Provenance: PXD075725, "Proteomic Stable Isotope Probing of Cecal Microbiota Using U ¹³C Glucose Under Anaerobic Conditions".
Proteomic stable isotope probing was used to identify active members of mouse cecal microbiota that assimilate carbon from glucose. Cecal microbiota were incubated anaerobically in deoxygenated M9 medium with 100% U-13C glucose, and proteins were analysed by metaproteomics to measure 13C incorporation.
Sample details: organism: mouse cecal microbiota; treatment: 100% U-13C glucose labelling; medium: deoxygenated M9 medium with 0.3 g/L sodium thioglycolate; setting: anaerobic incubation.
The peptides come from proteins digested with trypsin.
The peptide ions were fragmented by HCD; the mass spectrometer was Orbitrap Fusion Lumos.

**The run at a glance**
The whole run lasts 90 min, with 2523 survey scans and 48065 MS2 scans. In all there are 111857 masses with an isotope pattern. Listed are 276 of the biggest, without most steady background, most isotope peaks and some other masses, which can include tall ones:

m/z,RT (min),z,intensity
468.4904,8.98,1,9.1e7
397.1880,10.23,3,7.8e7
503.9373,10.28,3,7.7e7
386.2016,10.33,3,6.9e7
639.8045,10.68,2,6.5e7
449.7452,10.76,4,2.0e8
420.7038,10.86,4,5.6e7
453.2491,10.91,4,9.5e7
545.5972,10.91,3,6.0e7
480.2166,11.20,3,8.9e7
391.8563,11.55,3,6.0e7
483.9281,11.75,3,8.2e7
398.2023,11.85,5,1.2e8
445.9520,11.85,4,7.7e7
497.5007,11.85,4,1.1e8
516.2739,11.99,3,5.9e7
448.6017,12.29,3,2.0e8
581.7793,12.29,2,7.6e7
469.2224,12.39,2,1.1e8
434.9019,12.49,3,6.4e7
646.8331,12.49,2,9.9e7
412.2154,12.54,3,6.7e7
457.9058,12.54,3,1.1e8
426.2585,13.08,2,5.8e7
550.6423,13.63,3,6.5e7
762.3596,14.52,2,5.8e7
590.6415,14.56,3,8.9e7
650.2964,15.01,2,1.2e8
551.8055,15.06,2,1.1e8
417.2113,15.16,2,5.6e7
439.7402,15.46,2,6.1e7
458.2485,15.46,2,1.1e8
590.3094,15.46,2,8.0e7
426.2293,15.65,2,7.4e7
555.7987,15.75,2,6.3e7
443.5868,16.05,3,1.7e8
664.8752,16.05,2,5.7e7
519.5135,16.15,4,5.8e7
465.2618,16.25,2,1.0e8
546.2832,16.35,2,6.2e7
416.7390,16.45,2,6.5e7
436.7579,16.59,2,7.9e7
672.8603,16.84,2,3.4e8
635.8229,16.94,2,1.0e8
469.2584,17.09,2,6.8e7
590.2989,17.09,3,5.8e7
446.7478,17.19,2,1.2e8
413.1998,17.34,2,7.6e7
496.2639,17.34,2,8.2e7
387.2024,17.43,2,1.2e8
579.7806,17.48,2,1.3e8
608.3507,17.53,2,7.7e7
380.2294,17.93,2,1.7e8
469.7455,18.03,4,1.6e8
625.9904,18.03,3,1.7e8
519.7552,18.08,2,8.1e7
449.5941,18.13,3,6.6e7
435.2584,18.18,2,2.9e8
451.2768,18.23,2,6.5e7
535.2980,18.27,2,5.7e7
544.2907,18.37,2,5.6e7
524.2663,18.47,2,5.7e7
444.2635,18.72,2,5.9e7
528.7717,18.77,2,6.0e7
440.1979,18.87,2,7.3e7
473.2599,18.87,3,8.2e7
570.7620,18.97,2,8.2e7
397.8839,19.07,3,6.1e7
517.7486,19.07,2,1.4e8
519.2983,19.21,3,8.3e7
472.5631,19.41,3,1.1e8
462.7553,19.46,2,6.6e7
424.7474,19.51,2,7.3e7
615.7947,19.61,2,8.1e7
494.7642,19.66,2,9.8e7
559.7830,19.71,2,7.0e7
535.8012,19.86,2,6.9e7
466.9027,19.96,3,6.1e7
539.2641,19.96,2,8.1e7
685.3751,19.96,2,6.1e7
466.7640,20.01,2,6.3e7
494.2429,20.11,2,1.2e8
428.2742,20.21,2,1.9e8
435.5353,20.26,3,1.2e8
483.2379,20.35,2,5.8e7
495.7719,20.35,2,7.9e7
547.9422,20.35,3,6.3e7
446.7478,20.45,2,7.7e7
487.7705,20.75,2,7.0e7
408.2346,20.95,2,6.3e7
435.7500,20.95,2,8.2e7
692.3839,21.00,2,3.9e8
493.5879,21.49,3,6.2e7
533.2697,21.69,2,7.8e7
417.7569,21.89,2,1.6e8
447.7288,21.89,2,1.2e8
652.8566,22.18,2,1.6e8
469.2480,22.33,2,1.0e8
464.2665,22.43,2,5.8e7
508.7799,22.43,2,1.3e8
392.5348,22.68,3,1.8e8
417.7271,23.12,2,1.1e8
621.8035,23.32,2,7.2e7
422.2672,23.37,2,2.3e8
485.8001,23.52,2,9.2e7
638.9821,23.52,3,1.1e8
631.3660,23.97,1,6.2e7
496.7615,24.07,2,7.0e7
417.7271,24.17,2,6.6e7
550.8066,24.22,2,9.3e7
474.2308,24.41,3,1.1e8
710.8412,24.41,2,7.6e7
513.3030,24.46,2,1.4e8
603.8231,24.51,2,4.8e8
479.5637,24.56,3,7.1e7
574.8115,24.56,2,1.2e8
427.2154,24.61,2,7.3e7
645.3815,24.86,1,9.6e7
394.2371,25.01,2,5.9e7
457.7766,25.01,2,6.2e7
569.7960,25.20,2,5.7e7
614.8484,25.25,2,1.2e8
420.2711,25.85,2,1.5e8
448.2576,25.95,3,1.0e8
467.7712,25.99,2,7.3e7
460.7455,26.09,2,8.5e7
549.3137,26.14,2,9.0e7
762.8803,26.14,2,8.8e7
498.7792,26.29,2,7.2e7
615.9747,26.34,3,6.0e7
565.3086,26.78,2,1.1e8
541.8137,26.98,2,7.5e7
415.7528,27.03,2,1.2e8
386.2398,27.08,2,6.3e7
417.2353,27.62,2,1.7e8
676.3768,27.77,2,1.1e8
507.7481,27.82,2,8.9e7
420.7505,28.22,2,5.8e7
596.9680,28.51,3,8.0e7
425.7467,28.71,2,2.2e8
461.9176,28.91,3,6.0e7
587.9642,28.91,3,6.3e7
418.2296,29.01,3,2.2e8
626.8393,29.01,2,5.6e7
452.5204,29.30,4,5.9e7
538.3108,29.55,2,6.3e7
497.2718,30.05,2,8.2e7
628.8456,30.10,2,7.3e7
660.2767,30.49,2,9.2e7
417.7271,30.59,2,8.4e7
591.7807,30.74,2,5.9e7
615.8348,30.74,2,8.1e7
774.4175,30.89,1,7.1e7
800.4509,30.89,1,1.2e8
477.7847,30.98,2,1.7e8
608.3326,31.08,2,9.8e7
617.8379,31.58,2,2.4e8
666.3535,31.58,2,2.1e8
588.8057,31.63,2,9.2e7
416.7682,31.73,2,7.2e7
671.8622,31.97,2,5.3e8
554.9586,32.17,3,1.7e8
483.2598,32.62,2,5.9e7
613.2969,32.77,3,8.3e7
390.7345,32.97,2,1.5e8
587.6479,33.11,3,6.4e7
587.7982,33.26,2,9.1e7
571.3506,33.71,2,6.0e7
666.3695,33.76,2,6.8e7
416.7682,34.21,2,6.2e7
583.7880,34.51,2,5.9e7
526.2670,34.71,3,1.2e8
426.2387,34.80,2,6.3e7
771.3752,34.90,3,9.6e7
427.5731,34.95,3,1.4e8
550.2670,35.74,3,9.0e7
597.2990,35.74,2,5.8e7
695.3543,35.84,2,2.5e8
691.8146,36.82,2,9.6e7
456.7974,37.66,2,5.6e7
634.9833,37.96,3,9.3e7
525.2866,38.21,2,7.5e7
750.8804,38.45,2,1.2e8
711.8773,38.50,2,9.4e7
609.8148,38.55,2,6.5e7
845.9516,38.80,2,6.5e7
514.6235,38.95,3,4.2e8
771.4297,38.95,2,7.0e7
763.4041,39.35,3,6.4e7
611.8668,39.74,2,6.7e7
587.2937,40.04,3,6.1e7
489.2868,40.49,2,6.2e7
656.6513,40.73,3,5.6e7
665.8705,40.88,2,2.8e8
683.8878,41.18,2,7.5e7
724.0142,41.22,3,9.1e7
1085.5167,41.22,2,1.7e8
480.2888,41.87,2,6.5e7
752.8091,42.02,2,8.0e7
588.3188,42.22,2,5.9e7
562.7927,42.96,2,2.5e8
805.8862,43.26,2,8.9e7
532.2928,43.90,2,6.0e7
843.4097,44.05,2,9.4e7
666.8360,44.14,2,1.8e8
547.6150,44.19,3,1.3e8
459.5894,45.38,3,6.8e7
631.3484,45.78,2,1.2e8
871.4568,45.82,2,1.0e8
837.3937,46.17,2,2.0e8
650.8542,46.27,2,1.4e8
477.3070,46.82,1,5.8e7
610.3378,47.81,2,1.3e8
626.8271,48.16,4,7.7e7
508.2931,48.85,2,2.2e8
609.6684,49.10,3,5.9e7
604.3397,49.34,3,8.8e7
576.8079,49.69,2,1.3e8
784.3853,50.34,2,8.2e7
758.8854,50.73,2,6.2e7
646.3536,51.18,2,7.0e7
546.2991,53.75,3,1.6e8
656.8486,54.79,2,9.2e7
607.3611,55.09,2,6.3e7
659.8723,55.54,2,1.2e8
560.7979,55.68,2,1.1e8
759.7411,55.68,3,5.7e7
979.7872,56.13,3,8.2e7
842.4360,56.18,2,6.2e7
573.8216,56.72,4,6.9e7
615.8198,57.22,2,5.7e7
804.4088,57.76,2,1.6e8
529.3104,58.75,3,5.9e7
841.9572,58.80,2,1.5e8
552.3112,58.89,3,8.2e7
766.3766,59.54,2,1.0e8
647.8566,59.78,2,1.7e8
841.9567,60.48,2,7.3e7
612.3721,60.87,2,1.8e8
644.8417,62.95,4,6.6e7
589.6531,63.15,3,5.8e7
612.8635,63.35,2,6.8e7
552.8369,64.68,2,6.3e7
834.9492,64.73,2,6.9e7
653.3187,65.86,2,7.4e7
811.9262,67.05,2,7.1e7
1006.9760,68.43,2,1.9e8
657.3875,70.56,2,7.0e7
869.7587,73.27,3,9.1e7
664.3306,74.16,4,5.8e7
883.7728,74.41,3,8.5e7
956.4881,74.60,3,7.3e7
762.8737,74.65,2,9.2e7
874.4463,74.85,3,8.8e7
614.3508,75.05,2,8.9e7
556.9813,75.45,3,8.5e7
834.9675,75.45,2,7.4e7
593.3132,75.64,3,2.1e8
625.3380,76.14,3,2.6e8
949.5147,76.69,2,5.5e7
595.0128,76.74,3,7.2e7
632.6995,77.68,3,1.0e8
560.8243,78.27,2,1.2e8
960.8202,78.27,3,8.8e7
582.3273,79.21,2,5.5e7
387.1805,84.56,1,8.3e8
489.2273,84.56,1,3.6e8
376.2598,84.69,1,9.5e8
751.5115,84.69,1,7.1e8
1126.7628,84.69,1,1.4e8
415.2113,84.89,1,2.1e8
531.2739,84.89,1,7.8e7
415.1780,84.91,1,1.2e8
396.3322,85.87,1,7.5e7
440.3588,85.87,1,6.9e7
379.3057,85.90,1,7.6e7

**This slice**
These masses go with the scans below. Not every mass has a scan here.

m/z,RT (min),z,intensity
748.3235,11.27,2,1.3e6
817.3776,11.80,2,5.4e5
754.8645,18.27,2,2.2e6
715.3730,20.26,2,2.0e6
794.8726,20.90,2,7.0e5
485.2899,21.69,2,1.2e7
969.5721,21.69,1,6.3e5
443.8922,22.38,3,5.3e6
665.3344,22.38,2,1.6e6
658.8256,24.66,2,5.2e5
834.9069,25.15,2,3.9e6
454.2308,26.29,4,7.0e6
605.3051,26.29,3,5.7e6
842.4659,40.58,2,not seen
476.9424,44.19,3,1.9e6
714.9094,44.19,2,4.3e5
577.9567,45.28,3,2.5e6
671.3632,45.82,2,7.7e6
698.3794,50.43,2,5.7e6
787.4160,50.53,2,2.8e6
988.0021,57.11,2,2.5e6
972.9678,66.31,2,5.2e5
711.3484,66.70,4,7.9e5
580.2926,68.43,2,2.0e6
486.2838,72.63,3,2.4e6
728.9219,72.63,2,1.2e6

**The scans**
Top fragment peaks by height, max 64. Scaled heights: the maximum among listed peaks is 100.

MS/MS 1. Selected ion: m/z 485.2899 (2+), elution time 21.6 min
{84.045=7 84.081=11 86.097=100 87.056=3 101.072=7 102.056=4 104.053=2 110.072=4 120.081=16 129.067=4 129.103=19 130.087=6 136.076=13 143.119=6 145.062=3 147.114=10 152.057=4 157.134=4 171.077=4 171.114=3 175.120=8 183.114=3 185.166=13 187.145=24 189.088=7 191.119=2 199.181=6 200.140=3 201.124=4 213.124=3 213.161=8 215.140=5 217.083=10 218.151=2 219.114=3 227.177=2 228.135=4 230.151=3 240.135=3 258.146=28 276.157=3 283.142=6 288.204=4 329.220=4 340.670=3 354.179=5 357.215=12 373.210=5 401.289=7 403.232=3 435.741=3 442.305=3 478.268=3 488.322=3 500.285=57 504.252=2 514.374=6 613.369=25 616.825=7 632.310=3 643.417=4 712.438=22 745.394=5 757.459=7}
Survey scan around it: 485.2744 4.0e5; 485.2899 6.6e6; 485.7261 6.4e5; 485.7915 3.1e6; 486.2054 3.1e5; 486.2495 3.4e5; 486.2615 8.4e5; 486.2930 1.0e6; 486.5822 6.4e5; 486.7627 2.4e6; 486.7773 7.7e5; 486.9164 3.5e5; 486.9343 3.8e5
Interpreted peaks: 147.11 is y1 +K; 218.15 is y2 +A; 403.23 is y4 +GQ; 500.29 is y5 +P; 613.37 is y6 +L; 712.44 is y7 +V; 145.06 is b2 +SG; 258.15 is b3 +I; 357.22 is b4 +V; 129.10 is y1-H2O; 130.09 is y1-NH3; 200.14 is y2-H2O; 201.12 is y2-NH3; 240.14 is b3-H2O; 230.15 is a3; 329.22 is a4; 143.12 is int. GI-CO; 171.11 is int. GI; 185.17 is int. IV-CO; 213.16 is int. IV; 283.14 is int. PGQ; 354.18 is int. PGQA; 84.05 is imm(Q-NH3); 84.08 is imm(K-NH3); 86.10 is imm(L/I); 101.07 is imm(Q)
Top candidate: SGIVLPGQAK
P(correct): 99%

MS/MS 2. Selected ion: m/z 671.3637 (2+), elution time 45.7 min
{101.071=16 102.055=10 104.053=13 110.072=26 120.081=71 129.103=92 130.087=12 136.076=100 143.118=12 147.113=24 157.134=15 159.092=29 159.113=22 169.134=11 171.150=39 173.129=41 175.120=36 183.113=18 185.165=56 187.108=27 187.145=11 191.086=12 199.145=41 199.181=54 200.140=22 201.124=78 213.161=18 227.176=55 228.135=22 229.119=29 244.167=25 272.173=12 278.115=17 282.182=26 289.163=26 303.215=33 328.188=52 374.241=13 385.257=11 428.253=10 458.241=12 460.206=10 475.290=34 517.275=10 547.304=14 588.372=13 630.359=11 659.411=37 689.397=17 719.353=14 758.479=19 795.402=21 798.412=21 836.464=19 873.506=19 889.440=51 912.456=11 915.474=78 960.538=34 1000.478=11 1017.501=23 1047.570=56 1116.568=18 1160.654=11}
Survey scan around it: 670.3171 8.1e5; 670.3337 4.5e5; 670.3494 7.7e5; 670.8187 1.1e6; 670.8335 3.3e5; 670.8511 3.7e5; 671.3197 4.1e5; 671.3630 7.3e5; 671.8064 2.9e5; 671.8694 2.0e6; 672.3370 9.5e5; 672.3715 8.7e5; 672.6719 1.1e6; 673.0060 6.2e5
Interpreted peaks: 175.12 is y1 +R; 547.30 is y5; 719.35 is y7 +GD; 915.47 is y9 +PV; 458.24 is y9(2+); 199.15 is b2 +VV; 328.19 is b3 +E; 171.15 is a2; 102.06 is imm(E); 104.05 is imm(M)
Top candidate: VVEVPVGDAMIGR
P(correct): 50%
Lower-ranked matches: VVEVPVGDAMLGR, 50%
These differ only by I and L, which have the same mass.

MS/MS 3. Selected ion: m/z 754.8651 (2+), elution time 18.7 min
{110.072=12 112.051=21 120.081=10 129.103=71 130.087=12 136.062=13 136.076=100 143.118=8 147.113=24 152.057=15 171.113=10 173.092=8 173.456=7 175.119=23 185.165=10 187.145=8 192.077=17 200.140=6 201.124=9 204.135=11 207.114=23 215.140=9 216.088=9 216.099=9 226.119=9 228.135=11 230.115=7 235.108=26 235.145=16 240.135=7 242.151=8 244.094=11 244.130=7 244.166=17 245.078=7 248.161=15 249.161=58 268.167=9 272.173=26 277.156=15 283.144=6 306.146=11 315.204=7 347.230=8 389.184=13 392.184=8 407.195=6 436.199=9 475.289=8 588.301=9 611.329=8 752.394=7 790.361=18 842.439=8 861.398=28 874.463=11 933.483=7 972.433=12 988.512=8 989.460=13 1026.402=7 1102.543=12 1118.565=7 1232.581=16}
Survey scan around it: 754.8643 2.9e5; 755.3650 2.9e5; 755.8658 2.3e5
Interpreted peaks: 147.11 is y1 +K; 244.17 is y2 +P; 315.20 is y3 +A; 588.30 is y6 +TGD; 790.36 is y8 +SD; 861.40 is y9 +A; 989.46 is y10 +Q; 1102.54 is y11 +L; 235.11 is b2 +YA; 306.15 is b3 +A; 407.20 is b4 +T; 129.10 is y1-H2O; 130.09 is y1-NH3; 972.43 is y10-NH3; 389.18 is b4-H2O; 207.11 is a2; 226.12 is int. AAT-H2O; 244.09 is int. GDA; 244.13 is int. AAT; 136.08 is imm(Y)
Top candidate: YAATLQASDTGDAPK
P(correct): 99%

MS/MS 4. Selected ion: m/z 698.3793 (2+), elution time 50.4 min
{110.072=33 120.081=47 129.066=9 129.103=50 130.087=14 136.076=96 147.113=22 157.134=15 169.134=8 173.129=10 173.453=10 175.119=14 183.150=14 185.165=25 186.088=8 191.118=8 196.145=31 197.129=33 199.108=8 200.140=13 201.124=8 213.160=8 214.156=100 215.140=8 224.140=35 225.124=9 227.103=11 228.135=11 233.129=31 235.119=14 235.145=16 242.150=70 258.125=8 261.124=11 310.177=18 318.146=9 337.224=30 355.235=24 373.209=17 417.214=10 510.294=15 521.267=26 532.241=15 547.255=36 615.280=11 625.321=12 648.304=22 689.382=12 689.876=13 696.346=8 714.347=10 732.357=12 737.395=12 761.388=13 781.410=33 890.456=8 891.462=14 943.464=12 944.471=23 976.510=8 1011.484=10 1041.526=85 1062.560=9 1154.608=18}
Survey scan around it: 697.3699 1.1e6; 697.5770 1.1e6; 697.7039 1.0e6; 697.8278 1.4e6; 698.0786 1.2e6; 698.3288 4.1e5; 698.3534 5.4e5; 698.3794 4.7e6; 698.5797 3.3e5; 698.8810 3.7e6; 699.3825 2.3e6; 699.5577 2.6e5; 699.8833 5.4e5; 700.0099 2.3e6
Interpreted peaks: 147.11 is y1 +K; 310.18 is y2 +Y; 510.29 is y4 +TV; 625.32 is y5 +D; 781.41 is y7 +GV; 944.47 is y8 +Y; 1041.53 is y9 +P; 521.27 is y9(2+); 1154.61 is y10 +L; 242.15 is b2 +QI; 355.24 is b3 +L; 129.10 is y1-H2O; 130.09 is y1-NH3; 224.14 is b2-H2O; 225.12 is b2-NH3; 337.22 is b3-H2O; 214.16 is a2; 689.38 is prec-H2O(2+); 173.13 is int. TV-CO; 201.12 is int. TV; 233.13 is int. PY-CO; 261.12 is int. PY; 318.15 is int. PYG; 417.21 is int. PYGV; 532.24 is int. PYGVD; 136.08 is imm(Y)
Top candidate: QILPYGVDTVYK
P(correct): 99%

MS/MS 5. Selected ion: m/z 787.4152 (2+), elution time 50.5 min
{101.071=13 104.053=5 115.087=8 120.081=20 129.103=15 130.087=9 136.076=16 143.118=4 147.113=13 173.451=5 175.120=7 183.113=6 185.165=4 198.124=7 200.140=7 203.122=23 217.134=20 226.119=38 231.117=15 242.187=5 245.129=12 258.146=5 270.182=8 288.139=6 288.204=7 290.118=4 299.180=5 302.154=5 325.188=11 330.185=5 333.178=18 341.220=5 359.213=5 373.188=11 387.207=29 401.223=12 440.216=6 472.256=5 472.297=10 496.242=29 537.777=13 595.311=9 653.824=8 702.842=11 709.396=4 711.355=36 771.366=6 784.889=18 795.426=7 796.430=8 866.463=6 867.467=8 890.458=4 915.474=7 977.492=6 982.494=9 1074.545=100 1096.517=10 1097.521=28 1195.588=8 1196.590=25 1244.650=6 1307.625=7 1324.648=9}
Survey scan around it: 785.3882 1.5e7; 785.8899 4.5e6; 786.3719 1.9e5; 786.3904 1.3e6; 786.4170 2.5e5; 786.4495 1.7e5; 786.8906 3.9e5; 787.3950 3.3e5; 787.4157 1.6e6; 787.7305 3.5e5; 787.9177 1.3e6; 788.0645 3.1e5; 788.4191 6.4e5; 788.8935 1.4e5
Interpreted peaks: 175.12 is y1 +R; 288.20 is y2 +I; 890.46 is y8; 977.49 is y9 +S; 1074.55 is y10 +P; 537.78 is y10(2+); 1244.65 is y12 +GI; 231.12 is b2 +MV; 330.19 is b3 +V; 387.21 is b4 +G; 203.12 is a2; 359.21 is a4; 270.18 is int. VGI; 104.05 is imm(M)
Top candidate: MVVGIPSGSTEVEIR
P(correct): 95%

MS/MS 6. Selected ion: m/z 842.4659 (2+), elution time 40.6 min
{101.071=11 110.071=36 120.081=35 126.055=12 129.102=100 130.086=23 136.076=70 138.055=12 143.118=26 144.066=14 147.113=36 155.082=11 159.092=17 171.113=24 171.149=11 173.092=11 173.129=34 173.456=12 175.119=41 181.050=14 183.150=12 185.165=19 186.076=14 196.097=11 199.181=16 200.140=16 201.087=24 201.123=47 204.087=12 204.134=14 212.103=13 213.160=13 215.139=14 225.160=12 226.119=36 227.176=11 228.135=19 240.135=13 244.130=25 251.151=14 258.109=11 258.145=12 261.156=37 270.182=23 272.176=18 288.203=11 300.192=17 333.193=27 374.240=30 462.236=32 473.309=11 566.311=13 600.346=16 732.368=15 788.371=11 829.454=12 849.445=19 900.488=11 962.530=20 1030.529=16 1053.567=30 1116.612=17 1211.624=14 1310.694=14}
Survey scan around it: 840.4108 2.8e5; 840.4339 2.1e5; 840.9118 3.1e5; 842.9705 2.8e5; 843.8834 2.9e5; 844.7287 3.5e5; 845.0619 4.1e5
Interpreted peaks: 147.11 is y1 +K; 261.16 is y2 +N; 374.24 is y3 +I; 473.31 is y4 +V; 244.13 is b2 +KD; 1211.62 is b12; 1310.69 is b13 +V; 129.10 is y1-H2O; 130.09 is y1-NH3; 226.12 is b2-H2O; 101.07 is imm(Q)
Top candidate: KDGPGISQSDILVINK
P(correct): 90%

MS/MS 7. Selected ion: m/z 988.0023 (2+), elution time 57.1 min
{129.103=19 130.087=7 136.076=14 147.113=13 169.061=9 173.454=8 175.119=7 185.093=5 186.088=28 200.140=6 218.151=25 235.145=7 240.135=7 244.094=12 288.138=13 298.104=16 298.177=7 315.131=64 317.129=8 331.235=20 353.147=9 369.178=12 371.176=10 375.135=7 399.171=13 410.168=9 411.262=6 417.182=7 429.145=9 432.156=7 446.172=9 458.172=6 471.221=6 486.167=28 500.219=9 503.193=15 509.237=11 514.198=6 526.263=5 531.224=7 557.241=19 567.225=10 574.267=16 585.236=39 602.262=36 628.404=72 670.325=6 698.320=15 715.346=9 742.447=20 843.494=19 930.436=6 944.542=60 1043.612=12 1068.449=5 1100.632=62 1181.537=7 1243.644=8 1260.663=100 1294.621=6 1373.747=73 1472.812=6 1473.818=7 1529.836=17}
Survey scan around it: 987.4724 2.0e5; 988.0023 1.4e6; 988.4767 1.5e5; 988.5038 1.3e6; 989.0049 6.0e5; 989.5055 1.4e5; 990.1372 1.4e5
Interpreted peaks: nothing assigned
Top candidate: none found

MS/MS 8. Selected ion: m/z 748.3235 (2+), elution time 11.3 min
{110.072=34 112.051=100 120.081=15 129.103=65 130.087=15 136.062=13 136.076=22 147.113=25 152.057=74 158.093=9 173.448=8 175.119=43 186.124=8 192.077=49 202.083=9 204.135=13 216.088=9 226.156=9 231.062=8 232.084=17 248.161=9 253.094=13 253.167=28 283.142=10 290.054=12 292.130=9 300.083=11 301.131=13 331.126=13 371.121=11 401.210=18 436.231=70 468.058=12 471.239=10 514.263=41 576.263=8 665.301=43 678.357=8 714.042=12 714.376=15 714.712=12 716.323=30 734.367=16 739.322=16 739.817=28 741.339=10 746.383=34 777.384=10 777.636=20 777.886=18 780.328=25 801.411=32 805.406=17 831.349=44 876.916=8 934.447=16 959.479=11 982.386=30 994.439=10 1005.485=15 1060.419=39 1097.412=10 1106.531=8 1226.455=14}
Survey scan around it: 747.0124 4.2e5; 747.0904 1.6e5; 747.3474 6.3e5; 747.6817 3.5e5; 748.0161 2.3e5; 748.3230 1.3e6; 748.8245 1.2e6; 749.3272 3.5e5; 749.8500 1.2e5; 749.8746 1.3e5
Interpreted peaks: 175.12 is y1 +R; 436.23 is y3 +NF; 665.30 is y5 +ND; 780.33 is y6 +D; 982.39 is y8 +SD; 1097.41 is y9 +D; 1226.46 is y10 +E; 514.26 is b4; 716.32 is b6 +SD; 831.35 is b7 +D; 1060.42 is b9 +ND; 158.09 is y1-NH3; 253.17 is b2-NH3; 739.32 is prec-H2O(2+); 739.82 is prec-NH3(2+); 120.08 is imm(F)
Top candidate: LREDSDDNDNFR
P(correct): 75%
Lower-ranked matches: anything else, 25%

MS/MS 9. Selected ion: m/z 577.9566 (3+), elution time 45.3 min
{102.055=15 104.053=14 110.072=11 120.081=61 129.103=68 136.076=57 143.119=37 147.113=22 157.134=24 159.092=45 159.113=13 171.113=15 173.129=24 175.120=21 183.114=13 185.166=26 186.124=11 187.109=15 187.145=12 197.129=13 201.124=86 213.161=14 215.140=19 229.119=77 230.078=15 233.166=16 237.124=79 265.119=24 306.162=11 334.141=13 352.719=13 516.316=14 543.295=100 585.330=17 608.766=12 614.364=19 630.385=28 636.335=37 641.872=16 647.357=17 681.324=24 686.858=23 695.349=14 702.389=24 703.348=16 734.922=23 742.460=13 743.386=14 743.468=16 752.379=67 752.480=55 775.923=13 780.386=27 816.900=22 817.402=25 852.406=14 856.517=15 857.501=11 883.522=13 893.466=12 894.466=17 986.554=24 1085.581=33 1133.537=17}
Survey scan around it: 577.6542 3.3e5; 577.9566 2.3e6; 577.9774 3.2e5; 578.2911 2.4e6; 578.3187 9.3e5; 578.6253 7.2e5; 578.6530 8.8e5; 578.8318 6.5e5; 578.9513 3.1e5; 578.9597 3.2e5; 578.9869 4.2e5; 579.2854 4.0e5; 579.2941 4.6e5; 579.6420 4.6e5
Interpreted peaks: 175.12 is y1 +R; 614.36 is y6; 742.46 is y7 +K; 1085.58 is y10 +PMD; 543.30 is y10(2+); 636.34 is y11(2+) +W; 686.86 is y12(2+) +T; 752.38 is y13(2+) +M; 816.90 is y14(2+) +E; 229.12 is b2 +VE; 201.12 is a2; 102.06 is imm(E); 104.05 is imm(M); 159.09 is imm(W); 817.40 is y14(2+) isotope
Top candidate: VEMTWPMDKGPVVSR
P(correct): 99%

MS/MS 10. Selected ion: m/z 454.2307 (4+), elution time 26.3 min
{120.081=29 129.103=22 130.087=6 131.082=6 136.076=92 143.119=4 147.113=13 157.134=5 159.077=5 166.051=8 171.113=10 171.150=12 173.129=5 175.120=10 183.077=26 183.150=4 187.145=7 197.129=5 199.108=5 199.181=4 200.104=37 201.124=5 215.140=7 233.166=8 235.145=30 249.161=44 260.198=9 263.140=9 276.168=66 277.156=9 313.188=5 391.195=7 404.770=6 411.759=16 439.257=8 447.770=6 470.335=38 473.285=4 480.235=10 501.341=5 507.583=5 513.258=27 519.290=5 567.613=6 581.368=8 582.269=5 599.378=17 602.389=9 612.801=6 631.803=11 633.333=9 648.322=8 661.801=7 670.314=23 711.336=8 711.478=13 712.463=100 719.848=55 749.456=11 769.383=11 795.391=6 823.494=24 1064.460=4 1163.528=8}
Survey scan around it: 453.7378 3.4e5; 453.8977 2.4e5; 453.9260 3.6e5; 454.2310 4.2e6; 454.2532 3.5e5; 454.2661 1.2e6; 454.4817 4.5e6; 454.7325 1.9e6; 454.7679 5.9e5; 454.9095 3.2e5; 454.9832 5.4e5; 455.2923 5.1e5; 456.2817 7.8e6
Interpreted peaks: 175.12 is y1 +R; 276.17 is y2 +T; 391.20 is y3 +D; 519.29 is y4 +K; 633.33 is y5 +N; 612.80 is y10(2+); 670.31 is y11(2+) +D; 719.85 is y12(2+) +V; 480.24 is y12(3+); 769.38 is y13(2+) +V; 513.26 is y13(3+); 567.61 is y14(3+) +Y; 277.16 is b2 +LY; 648.32 is b11(2+); 661.80 is y11-NH3(2+); 711.34 is y12-NH3(2+); 249.16 is a2; 235.15 is int. YV-CO; 263.14 is int. YV; 120.08 is imm(F); 136.08 is imm(Y)
Top candidate: LYVVDRFC(+57.02)GANKDTR
P(correct): 99%

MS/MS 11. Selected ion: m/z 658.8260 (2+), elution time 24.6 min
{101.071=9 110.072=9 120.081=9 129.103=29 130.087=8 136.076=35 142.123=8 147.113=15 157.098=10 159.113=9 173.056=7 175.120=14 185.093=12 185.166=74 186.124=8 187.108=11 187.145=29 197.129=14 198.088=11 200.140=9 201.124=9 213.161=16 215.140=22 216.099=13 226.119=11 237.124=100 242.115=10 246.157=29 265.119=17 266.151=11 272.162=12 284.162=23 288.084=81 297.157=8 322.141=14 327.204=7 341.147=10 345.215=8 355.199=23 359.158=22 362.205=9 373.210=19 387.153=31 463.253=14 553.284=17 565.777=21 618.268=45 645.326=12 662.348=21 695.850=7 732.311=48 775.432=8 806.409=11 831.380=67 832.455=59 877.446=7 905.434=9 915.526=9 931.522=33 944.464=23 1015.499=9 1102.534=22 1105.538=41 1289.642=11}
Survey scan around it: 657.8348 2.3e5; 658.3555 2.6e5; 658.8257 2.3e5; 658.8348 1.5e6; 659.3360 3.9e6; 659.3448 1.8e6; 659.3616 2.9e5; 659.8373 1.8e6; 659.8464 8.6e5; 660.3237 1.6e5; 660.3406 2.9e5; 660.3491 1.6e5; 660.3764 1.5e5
Interpreted peaks: 175.12 is y1 +R; 905.43 is y8; 565.78 is y10(2+) +PQ; 187.11 is b2 +VS; 284.16 is b3 +P; 266.15 is b3-H2O; 159.11 is a2; 101.07 is imm(Q)
Top candidate: VSPQDLTDATNR
P(correct): 50%
Lower-ranked matches: anything else, 50%
Another precursor seems to contribute: DGDVVGLAQTGTGK/2 at m/z 659.34, with 147.11 is y1; 173.06 is b2; 288.08 is b3; 362.21 is y4; 387.15 is b4; 463.25 is y5; 662.35 is y7; 775.43 is y8; 832.46 is y9; 931.52 is y10

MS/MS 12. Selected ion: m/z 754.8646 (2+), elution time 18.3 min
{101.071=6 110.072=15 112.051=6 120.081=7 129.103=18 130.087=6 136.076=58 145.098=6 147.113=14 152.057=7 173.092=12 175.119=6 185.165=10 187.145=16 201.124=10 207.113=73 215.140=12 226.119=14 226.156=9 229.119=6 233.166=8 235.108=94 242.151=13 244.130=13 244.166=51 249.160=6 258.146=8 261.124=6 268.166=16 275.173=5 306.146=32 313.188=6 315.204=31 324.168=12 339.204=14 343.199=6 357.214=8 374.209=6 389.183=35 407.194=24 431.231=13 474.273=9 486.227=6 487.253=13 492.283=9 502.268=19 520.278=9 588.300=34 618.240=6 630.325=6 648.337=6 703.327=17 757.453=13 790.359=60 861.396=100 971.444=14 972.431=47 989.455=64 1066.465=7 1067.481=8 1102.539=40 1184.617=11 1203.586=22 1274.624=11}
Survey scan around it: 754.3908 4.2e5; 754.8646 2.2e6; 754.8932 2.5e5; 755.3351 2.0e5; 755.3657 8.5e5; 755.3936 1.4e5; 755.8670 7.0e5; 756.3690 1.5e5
Same precursor as scan 3 and at about the same time. The peaks in common include scan 3's y1, y2, y3, y6, y8, y9, y10 and y11.
Interpreted peaks: 147.11 is y1 +K; 244.17 is y2 +P; 315.20 is y3 +A; 487.25 is y5 +GD; 588.30 is y6 +T; 703.33 is y7 +D; 790.36 is y8 +S; 861.40 is y9 +A; 989.46 is y10 +Q; 1102.54 is y11 +L; 1203.59 is y12 +T; 1274.62 is y13 +A; 235.11 is b2 +YA; 306.15 is b3 +A; 407.19 is b4 +T; 520.28 is b5 +L; 648.34 is b6 +Q; 129.10 is y1-H2O; 130.09 is y1-NH3; 226.16 is y2-H2O; 971.44 is y10-H2O; 972.43 is y10-NH3; 486.23 is y10-H2O(2+); 389.18 is b4-H2O; 502.27 is b5-H2O; 630.33 is b6-H2O; 207.11 is a2; 492.28 is a5; 145.10 is int. AT-CO; 173.09 is int. AT; 187.15 is int. TL-CO; 215.14 is int. TL; 226.12 is int. AAT-H2O; 242.15 is int. LQ; 244.13 is int. AAT; 313.19 is int. LQA; 343.20 is int. TLQ; 357.21 is int. AATL; 101.07 is imm(Q); 136.08 is imm(Y)
Top candidate: YAATLQASDTGDAPK
P(correct): 99%

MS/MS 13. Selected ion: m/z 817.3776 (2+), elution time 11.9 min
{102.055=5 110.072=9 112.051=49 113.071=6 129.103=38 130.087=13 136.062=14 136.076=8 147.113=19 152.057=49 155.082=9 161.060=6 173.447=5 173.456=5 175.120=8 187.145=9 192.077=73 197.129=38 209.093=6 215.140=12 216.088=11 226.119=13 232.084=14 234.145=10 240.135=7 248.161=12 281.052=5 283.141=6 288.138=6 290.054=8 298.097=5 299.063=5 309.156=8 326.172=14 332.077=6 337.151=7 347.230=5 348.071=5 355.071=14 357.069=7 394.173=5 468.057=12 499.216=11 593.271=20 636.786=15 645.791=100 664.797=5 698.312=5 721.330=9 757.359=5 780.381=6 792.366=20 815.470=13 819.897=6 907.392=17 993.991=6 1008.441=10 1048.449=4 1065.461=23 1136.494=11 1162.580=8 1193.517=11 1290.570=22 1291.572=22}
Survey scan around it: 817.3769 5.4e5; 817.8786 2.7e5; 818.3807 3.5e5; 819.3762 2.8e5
Interpreted peaks: 147.11 is y1 +K; 248.16 is y2 +T; 593.27 is y5 +GC(+57.02)Q; 721.33 is y6 +Q; 792.37 is y7 +A; 907.39 is y8 +D; 1008.44 is y9 +T; 1065.46 is y10 +G; 1136.49 is y11 +A; 1193.52 is y12 +G; 1290.57 is y13 +P; 645.79 is y13(2+); 215.14 is b2 +LT; 129.10 is y1-H2O; 130.09 is y1-NH3; 636.79 is y13-H2O(2+); 197.13 is b2-H2O; 326.17 is b3-H2O; 187.15 is a2; 155.08 is int. PG; 226.12 is int. PGA; 283.14 is int. PGAG; 499.22 is int. PGAGTD; 102.06 is imm(E); 1291.57 is y13 isotope
Top candidate: LTEPGAGTDAQGC(+57.02)QTK
P(correct): 99%

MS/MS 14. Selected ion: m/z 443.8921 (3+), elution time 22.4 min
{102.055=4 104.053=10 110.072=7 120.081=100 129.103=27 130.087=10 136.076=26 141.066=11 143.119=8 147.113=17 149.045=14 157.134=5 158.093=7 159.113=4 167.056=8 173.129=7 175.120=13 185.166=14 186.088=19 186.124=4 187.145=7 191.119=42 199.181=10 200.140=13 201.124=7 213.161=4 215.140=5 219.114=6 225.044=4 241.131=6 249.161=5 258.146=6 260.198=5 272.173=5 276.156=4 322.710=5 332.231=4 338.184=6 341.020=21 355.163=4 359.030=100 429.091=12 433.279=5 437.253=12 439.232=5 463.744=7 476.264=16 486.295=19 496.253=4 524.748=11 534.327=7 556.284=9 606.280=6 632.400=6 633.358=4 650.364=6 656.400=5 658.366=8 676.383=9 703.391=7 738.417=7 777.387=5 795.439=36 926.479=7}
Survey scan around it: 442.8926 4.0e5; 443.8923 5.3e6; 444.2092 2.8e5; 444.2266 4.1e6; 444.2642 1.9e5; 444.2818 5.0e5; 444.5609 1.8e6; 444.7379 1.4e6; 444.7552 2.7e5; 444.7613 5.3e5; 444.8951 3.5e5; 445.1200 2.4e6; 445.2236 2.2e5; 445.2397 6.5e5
Interpreted peaks: 147.11 is y1 +K; 332.23 is y3 +GK; 433.28 is y4 +T; 534.33 is y5 +T; 738.42 is y7 +GF; 795.44 is y8 +G; 926.48 is y9 +M; 463.74 is y9(2+); 556.28 is y12(2+) +GGA; 219.11 is b2 +AF; 129.10 is y1-H2O; 130.09 is y1-NH3; 191.12 is a2; 186.09 is int. GGA; 104.05 is imm(M); 120.08 is imm(F)
Top candidate: AFGGAMGGFTTGKK
P(correct): 99%

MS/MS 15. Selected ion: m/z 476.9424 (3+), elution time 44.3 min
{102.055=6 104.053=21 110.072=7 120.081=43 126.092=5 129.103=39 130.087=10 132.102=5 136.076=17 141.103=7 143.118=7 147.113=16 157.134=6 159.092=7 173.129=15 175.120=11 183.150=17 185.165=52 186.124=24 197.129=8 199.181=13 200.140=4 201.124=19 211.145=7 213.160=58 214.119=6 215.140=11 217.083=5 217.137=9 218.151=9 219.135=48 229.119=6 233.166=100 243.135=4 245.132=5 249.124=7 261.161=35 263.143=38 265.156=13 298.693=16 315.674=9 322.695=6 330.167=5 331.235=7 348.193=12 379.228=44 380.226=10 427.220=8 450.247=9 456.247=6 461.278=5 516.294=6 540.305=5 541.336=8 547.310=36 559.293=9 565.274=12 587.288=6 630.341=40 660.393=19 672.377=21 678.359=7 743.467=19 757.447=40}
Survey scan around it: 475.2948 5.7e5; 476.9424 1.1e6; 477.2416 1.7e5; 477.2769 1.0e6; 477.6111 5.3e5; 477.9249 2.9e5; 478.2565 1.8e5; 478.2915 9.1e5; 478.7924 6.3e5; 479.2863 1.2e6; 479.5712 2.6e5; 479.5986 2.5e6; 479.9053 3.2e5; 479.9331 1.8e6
Interpreted peaks: 147.11 is y1 +K; 218.15 is y2 +A; 331.24 is y3 +I; 547.31 is y5 +SE; 660.39 is y6 +L; 757.45 is y7 +P; 379.23 is y7(2+); 541.34 is b5; 672.38 is b6 +M; 129.10 is y1-H2O; 130.09 is y1-NH3; 200.14 is y2-H2O; 201.12 is y2-NH3; 265.16 is y5-H2O(2+); 330.17 is int. LSE; 427.22 is int. PLSE; 540.31 is int. PLSEI; 102.06 is imm(E); 104.05 is imm(M)
Top candidate: LKELGMPLSEIAK
P(correct): 99%

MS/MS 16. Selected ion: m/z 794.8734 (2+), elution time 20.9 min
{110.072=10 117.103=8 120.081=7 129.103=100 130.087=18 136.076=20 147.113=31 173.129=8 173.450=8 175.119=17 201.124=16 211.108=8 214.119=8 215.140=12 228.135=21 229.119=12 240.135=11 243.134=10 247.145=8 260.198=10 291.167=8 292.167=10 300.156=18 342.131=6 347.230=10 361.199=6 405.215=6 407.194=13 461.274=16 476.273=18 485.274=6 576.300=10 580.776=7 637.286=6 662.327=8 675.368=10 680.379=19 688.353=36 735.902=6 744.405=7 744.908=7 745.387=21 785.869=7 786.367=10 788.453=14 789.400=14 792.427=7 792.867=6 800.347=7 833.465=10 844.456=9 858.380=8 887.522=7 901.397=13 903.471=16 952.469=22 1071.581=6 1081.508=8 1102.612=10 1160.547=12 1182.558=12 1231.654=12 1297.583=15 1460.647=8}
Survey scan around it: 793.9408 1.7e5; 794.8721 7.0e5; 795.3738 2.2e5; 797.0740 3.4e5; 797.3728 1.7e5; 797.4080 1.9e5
Interpreted peaks: 147.11 is y1 +K; 260.20 is y2 +L; 347.23 is y3 +S; 476.27 is y4 +E; 688.35 is y6 +PD; 789.40 is y7 +T; 952.47 is y8 +Y; 1081.51 is y9 +E; 1182.56 is y10 +T; 1297.58 is y11 +D; 1460.65 is y12 +Y; 292.17 is b2 +KY; 407.19 is b3 +D; 637.29 is b5 +TE; 800.35 is b6 +Y; 901.40 is b7 +T; 129.10 is y1-H2O; 130.09 is y1-NH3; 785.87 is prec-H2O(2+); 786.37 is prec-NH3(2+); 342.13 is int. PDE; 136.08 is imm(Y)
Top candidate: KYDTEYTPDESLK
P(correct): 99%

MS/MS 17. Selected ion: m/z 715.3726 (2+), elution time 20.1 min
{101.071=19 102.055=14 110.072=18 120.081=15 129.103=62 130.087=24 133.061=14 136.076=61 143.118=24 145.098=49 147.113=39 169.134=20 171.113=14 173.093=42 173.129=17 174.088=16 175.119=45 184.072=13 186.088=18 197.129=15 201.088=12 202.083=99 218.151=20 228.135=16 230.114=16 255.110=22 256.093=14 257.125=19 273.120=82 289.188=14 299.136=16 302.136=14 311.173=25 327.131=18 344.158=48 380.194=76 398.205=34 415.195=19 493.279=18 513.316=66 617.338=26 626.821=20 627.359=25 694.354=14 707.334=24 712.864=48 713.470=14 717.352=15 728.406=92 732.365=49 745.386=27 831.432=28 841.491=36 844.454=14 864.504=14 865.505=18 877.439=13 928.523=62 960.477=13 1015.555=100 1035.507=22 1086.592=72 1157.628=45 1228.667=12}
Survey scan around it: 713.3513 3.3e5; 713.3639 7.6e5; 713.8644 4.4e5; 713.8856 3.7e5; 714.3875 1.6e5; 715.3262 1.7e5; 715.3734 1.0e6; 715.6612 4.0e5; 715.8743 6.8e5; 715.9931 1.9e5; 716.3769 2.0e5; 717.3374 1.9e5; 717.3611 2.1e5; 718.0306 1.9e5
Interpreted peaks: 175.12 is y1 +R; 513.32 is y4 +PQL; 627.36 is y5 +N; 728.41 is y6 +T; 841.49 is y7 +I; 928.52 is y8 +S; 1015.56 is y9 +S; 1086.59 is y10 +A; 1157.63 is y11 +A; 1228.67 is y12 +A; 202.08 is b2 +NS; 273.12 is b3 +A; 344.16 is b4 +A; 415.20 is b5 +A; 184.07 is b2-H2O; 255.11 is b3-H2O; 256.09 is b3-NH3; 327.13 is b4-NH3; 174.09 is a2; 230.11 is int. SAA; 101.07 is imm(Q)
Top candidate: NSAAASSITNPQLR
P(correct): 99%

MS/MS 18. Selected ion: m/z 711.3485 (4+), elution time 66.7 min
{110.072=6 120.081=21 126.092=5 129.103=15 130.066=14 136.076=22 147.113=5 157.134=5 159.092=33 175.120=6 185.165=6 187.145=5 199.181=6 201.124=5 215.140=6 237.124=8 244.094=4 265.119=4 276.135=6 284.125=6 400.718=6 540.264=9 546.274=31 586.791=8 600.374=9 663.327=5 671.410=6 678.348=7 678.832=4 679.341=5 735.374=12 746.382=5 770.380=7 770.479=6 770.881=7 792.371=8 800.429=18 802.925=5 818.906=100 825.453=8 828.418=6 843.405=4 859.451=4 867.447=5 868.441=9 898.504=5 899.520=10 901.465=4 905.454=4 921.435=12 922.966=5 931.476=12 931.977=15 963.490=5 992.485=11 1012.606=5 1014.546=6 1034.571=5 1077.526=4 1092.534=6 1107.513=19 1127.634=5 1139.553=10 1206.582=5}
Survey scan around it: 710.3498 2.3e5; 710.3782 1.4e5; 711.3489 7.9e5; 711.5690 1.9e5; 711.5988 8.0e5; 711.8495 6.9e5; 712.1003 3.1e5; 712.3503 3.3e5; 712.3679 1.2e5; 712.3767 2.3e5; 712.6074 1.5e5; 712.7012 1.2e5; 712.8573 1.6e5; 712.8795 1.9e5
Interpreted peaks: 175.12 is y1 +R; 663.33 is y5; 792.37 is y6 +E; 905.45 is y7 +I; 992.49 is y8 +S; 1139.55 is y9 +F; 770.38 is y13(2+); 818.91 is y14(2+) +P; 546.27 is y14(3+); 868.44 is y15(2+) +V; 265.12 is b2 +TY; 678.35 is b6; 921.44 is b9 +ADG; 1107.51 is b10 +W; 1206.58 is b11 +V; 237.12 is a2; 187.15 is int. TL-CO; 201.12 is int. SI; 215.14 is int. TL; 244.09 is int. ADG; 284.13 is int. PGE; 120.08 is imm(F); 136.08 is imm(Y); 159.09 is imm(W); 770.88 is y13(2+) isotope
Top candidate: TYDKAVADGWVPGETLFSIEEAC(+57.02)KR
P(correct): 99%

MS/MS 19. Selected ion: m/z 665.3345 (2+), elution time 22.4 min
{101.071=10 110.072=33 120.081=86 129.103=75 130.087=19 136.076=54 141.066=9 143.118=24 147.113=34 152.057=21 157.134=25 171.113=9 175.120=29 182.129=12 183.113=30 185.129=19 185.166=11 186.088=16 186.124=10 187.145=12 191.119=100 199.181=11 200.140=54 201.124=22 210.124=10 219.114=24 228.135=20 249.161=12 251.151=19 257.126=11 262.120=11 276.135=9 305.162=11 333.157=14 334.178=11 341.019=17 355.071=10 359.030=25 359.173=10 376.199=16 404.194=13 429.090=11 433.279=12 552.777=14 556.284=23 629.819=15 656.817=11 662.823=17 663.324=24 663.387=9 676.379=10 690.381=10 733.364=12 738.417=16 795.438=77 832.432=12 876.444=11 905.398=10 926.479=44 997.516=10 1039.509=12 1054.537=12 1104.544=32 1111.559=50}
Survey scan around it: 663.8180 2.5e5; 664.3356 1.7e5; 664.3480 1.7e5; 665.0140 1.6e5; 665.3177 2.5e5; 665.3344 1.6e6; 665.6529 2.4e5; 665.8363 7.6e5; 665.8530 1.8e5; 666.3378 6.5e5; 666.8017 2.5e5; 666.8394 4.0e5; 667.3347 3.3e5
Same neutral mass as scan 14, in a different charge state and at about the same time. Shared peaks include scan 14's b2, y1, y4, y7, y8, y9 and y12(2+).
Interpreted peaks: 147.11 is y1 +K; 433.28 is y4 +TGK; 738.42 is y7 +GFT; 795.44 is y8 +G; 926.48 is y9 +M; 997.52 is y10 +A; 1054.54 is y11 +G; 1111.56 is y12 +G; 556.28 is y12(2+); 629.82 is y13(2+) +F; 219.11 is b2 +AF; 276.14 is b3 +G; 333.16 is b4 +G; 404.19 is b5 +A; 129.10 is y1-H2O; 130.09 is y1-NH3; 663.39 is y6-H2O; 191.12 is a2; 305.16 is a4; 376.20 is a5; 656.82 is prec-NH3(2+); 186.09 is int. GGA; 186.12 is int. GK; 262.12 is int. FGG; 120.08 is imm(F)
Top candidate: AFGGAMGGFTTGKK
P(correct): 99%

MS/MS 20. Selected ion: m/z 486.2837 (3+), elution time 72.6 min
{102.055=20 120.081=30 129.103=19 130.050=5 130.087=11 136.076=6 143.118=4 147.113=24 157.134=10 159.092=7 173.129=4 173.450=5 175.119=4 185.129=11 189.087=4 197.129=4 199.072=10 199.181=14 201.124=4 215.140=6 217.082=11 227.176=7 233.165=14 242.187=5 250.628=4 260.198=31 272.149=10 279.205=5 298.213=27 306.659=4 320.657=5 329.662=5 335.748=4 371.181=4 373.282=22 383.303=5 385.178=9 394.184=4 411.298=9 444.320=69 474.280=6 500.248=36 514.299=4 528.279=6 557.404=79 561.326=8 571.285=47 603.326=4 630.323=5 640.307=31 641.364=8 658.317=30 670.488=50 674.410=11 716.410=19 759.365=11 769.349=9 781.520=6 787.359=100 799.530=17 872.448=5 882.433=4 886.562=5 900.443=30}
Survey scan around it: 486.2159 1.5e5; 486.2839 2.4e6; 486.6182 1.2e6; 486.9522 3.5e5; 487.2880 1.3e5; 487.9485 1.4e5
Interpreted peaks: 147.11 is y1 +K; 260.20 is y2 +L; 373.28 is y3 +L; 444.32 is y4 +A; 557.40 is y5 +L; 279.21 is y5(2+); 670.49 is y6 +L; 335.75 is y6(2+); 799.53 is y7 +E; 886.56 is y8 +S; 500.25 is b4; 250.63 is b4(2+); 571.29 is b5 +A; 658.32 is b6 +S; 329.66 is b6(2+); 787.36 is b7 +E; 394.18 is b7(2+); 900.44 is b8 +L; 129.10 is y1-H2O; 130.09 is y1-NH3; 242.19 is y2-H2O; 781.52 is y7-H2O; 640.31 is b6-H2O; 320.66 is b6-H2O(2+); 769.35 is b7-H2O; 385.18 is b7-H2O(2+); 882.43 is b8-H2O; 630.32 is a6; 759.37 is a7; 872.45 is a8; 157.13 is int. LA-CO; 185.13 is int. LA; 189.09 is int. SE-CO; 199.07 is int. SE-H2O; 199.18 is int. LL-CO; 217.08 is int. SE; 227.18 is int. LL; 298.21 is int. LLA; 411.30 is int. LLAL; 102.06 is imm(E)
Top candidate: LRDDASELLALLK
P(correct): 99%

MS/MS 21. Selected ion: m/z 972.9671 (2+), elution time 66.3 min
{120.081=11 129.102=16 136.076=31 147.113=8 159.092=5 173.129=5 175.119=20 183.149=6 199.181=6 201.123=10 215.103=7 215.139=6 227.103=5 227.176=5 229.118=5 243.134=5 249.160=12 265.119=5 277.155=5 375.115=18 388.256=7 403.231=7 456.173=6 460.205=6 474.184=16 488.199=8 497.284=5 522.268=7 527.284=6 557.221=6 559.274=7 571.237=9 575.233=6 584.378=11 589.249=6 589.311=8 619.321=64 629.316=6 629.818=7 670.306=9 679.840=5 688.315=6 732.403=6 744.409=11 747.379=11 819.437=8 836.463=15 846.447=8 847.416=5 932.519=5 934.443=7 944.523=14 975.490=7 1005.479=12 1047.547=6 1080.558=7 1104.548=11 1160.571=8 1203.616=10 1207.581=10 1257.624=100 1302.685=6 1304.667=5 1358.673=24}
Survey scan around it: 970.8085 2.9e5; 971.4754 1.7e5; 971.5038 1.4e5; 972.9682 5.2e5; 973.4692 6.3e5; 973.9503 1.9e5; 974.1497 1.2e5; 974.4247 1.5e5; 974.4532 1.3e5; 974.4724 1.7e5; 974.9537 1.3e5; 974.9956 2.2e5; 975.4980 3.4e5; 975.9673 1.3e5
Interpreted peaks: 175.12 is y1 +R; 403.23 is y3 +ID; 589.31 is y4 +W; 747.38 is y6 +SA; 846.45 is y7 +V; 975.49 is y8 +E; 1160.57 is y10 +GQ; 1257.62 is y11 +P; 629.32 is y11(2+); 1358.67 is y12 +T; 679.84 is y12(2+); 215.10 is b2 +VD; 474.18 is b5 +GSD; 688.32 is b7 +IT; 456.17 is b5-H2O; 670.31 is b7-H2O; 375.12 is int. DGSD; 159.09 is imm(W); 629.82 is y11(2+) isotope
Top candidate: VDGSDITPGQEVSAWIDR
P(correct): 99%

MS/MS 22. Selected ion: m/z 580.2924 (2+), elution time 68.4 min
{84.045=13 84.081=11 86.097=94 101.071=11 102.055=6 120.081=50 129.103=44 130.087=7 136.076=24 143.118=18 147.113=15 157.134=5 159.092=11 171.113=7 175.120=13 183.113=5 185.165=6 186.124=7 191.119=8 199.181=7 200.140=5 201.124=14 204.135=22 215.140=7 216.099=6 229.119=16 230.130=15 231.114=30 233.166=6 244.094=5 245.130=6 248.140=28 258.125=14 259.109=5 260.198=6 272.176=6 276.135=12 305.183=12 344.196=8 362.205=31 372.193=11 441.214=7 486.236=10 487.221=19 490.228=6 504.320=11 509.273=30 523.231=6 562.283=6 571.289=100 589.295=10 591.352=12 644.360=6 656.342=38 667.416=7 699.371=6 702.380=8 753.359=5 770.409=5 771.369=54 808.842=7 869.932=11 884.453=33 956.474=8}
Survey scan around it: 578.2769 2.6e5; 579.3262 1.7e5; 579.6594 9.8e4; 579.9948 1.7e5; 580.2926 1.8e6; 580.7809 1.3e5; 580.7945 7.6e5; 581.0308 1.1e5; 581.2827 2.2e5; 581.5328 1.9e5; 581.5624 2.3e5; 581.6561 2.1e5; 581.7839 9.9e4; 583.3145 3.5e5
Interpreted peaks: 147.11 is y1 +K; 204.14 is y2 +G; 305.18 is y3 +T; 362.21 is y4 +G; 509.27 is y5 +F; 656.34 is y6 +F; 771.37 is y7 +D; 884.45 is y8 +L; 276.14 is b2 +QF; 129.10 is y1-H2O; 130.09 is y1-NH3; 186.12 is y2-H2O; 344.20 is y4-H2O; 753.36 is y7-H2O; 258.13 is b2-H2O; 259.11 is b2-NH3; 372.19 is b3-NH3; 486.24 is b4-H2O; 487.22 is b4-NH3; 101.07 is a1; 248.14 is a2; 571.29 is prec-H2O(2+); 201.12 is int. LD-CO; 216.10 is int. GTG; 229.12 is int. LD; 84.05 is imm(Q-NH3); 84.08 is imm(K-NH3); 86.10 is imm(L/I); 120.08 is imm(F)
Top candidate: QFLDFFGTGK
P(correct): 99%

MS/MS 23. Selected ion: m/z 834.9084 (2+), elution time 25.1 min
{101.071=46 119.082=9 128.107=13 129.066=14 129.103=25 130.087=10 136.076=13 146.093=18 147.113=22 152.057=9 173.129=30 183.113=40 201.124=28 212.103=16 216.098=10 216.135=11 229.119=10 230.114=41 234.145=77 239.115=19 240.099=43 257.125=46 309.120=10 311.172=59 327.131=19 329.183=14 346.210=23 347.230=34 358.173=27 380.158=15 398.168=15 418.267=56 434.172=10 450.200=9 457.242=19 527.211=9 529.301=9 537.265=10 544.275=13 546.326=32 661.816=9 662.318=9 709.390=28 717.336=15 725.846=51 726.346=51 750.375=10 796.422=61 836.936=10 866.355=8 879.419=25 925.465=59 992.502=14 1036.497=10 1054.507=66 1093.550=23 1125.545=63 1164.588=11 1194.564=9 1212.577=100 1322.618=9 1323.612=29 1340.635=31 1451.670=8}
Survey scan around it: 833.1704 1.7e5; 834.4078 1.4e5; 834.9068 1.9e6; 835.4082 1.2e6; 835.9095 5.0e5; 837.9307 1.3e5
Interpreted peaks: 147.11 is y1 +K; 234.15 is y2 +S; 347.23 is y3 +L; 418.27 is y4 +A; 546.33 is y5 +Q; 709.39 is y6 +Y; 796.42 is y7 +S; 925.47 is y8 +E; 1054.51 is y9 +E; 1125.55 is y10 +A; 1212.58 is y11 +S; 1340.64 is y12 +Q; 201.12 is b2 +VT; 329.18 is b3 +Q; 457.24 is b4 +Q; 544.28 is b5 +S; 129.10 is y1-H2O; 130.09 is y1-NH3; 216.14 is y2-H2O; 529.30 is y5-NH3; 1036.50 is y9-H2O; 1194.56 is y11-H2O; 1322.62 is y12-H2O; 1323.61 is y12-NH3; 661.82 is y12-H2O(2+); 1451.67 is y13-NH3; 725.85 is y13-H2O(2+); 183.11 is b2-H2O; 311.17 is b3-H2O; 726.35 is b7-H2O; 173.13 is a2; 212.10 is int. TQ-H2O; 216.10 is int. QS; 230.11 is int. TQ; 257.13 is int. QQ; 358.17 is int. TQQ; 450.20 is int. SYQA; 101.07 is imm(Q); 136.08 is imm(Y); 662.32 is y12-H2O(2+) isotope
Top candidate: VTQQSAEESYQALSK
P(correct): 99%

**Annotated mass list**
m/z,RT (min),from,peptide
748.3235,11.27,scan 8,LREDSDDNDNFR (uncertain)
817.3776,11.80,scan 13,LTEPGAGTDAQGC(+57.02)QTK
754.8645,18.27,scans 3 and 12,YAATLQASDTGDAPK
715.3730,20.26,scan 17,NSAAASSITNPQLR
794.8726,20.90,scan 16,KYDTEYTPDESLK
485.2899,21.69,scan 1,SGIVLPGQAK
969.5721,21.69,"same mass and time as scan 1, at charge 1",SGIVLPGQAK
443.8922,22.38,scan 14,AFGGAMGGFTTGKK
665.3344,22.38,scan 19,AFGGAMGGFTTGKK
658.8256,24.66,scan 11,VSPQDLTDATNR (uncertain)
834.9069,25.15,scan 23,VTQQSAEESYQALSK
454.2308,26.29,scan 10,LYVVDRFC(+57.02)GANKDTR
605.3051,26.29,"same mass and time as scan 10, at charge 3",LYVVDRFC(+57.02)GANKDTR
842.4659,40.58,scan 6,KDGPGISQSDILVINK
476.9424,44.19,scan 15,LKELGMPLSEIAK
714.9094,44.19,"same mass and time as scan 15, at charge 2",LKELGMPLSEIAK
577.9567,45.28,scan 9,VEMTWPMDKGPVVSR
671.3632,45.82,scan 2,VVEVPVGDAMIGR (I or L uncertain)
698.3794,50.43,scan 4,QILPYGVDTVYK
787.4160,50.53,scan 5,MVVGIPSGSTEVEIR
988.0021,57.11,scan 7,unassigned
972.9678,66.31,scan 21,VDGSDITPGQEVSAWIDR
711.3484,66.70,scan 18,TYDKAVADGWVPGETLFSIEEAC(+57.02)KR
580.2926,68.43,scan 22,QFLDFFGTGK
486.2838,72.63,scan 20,LRDDASELLALLK
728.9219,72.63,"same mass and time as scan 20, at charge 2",LRDDASELLALLK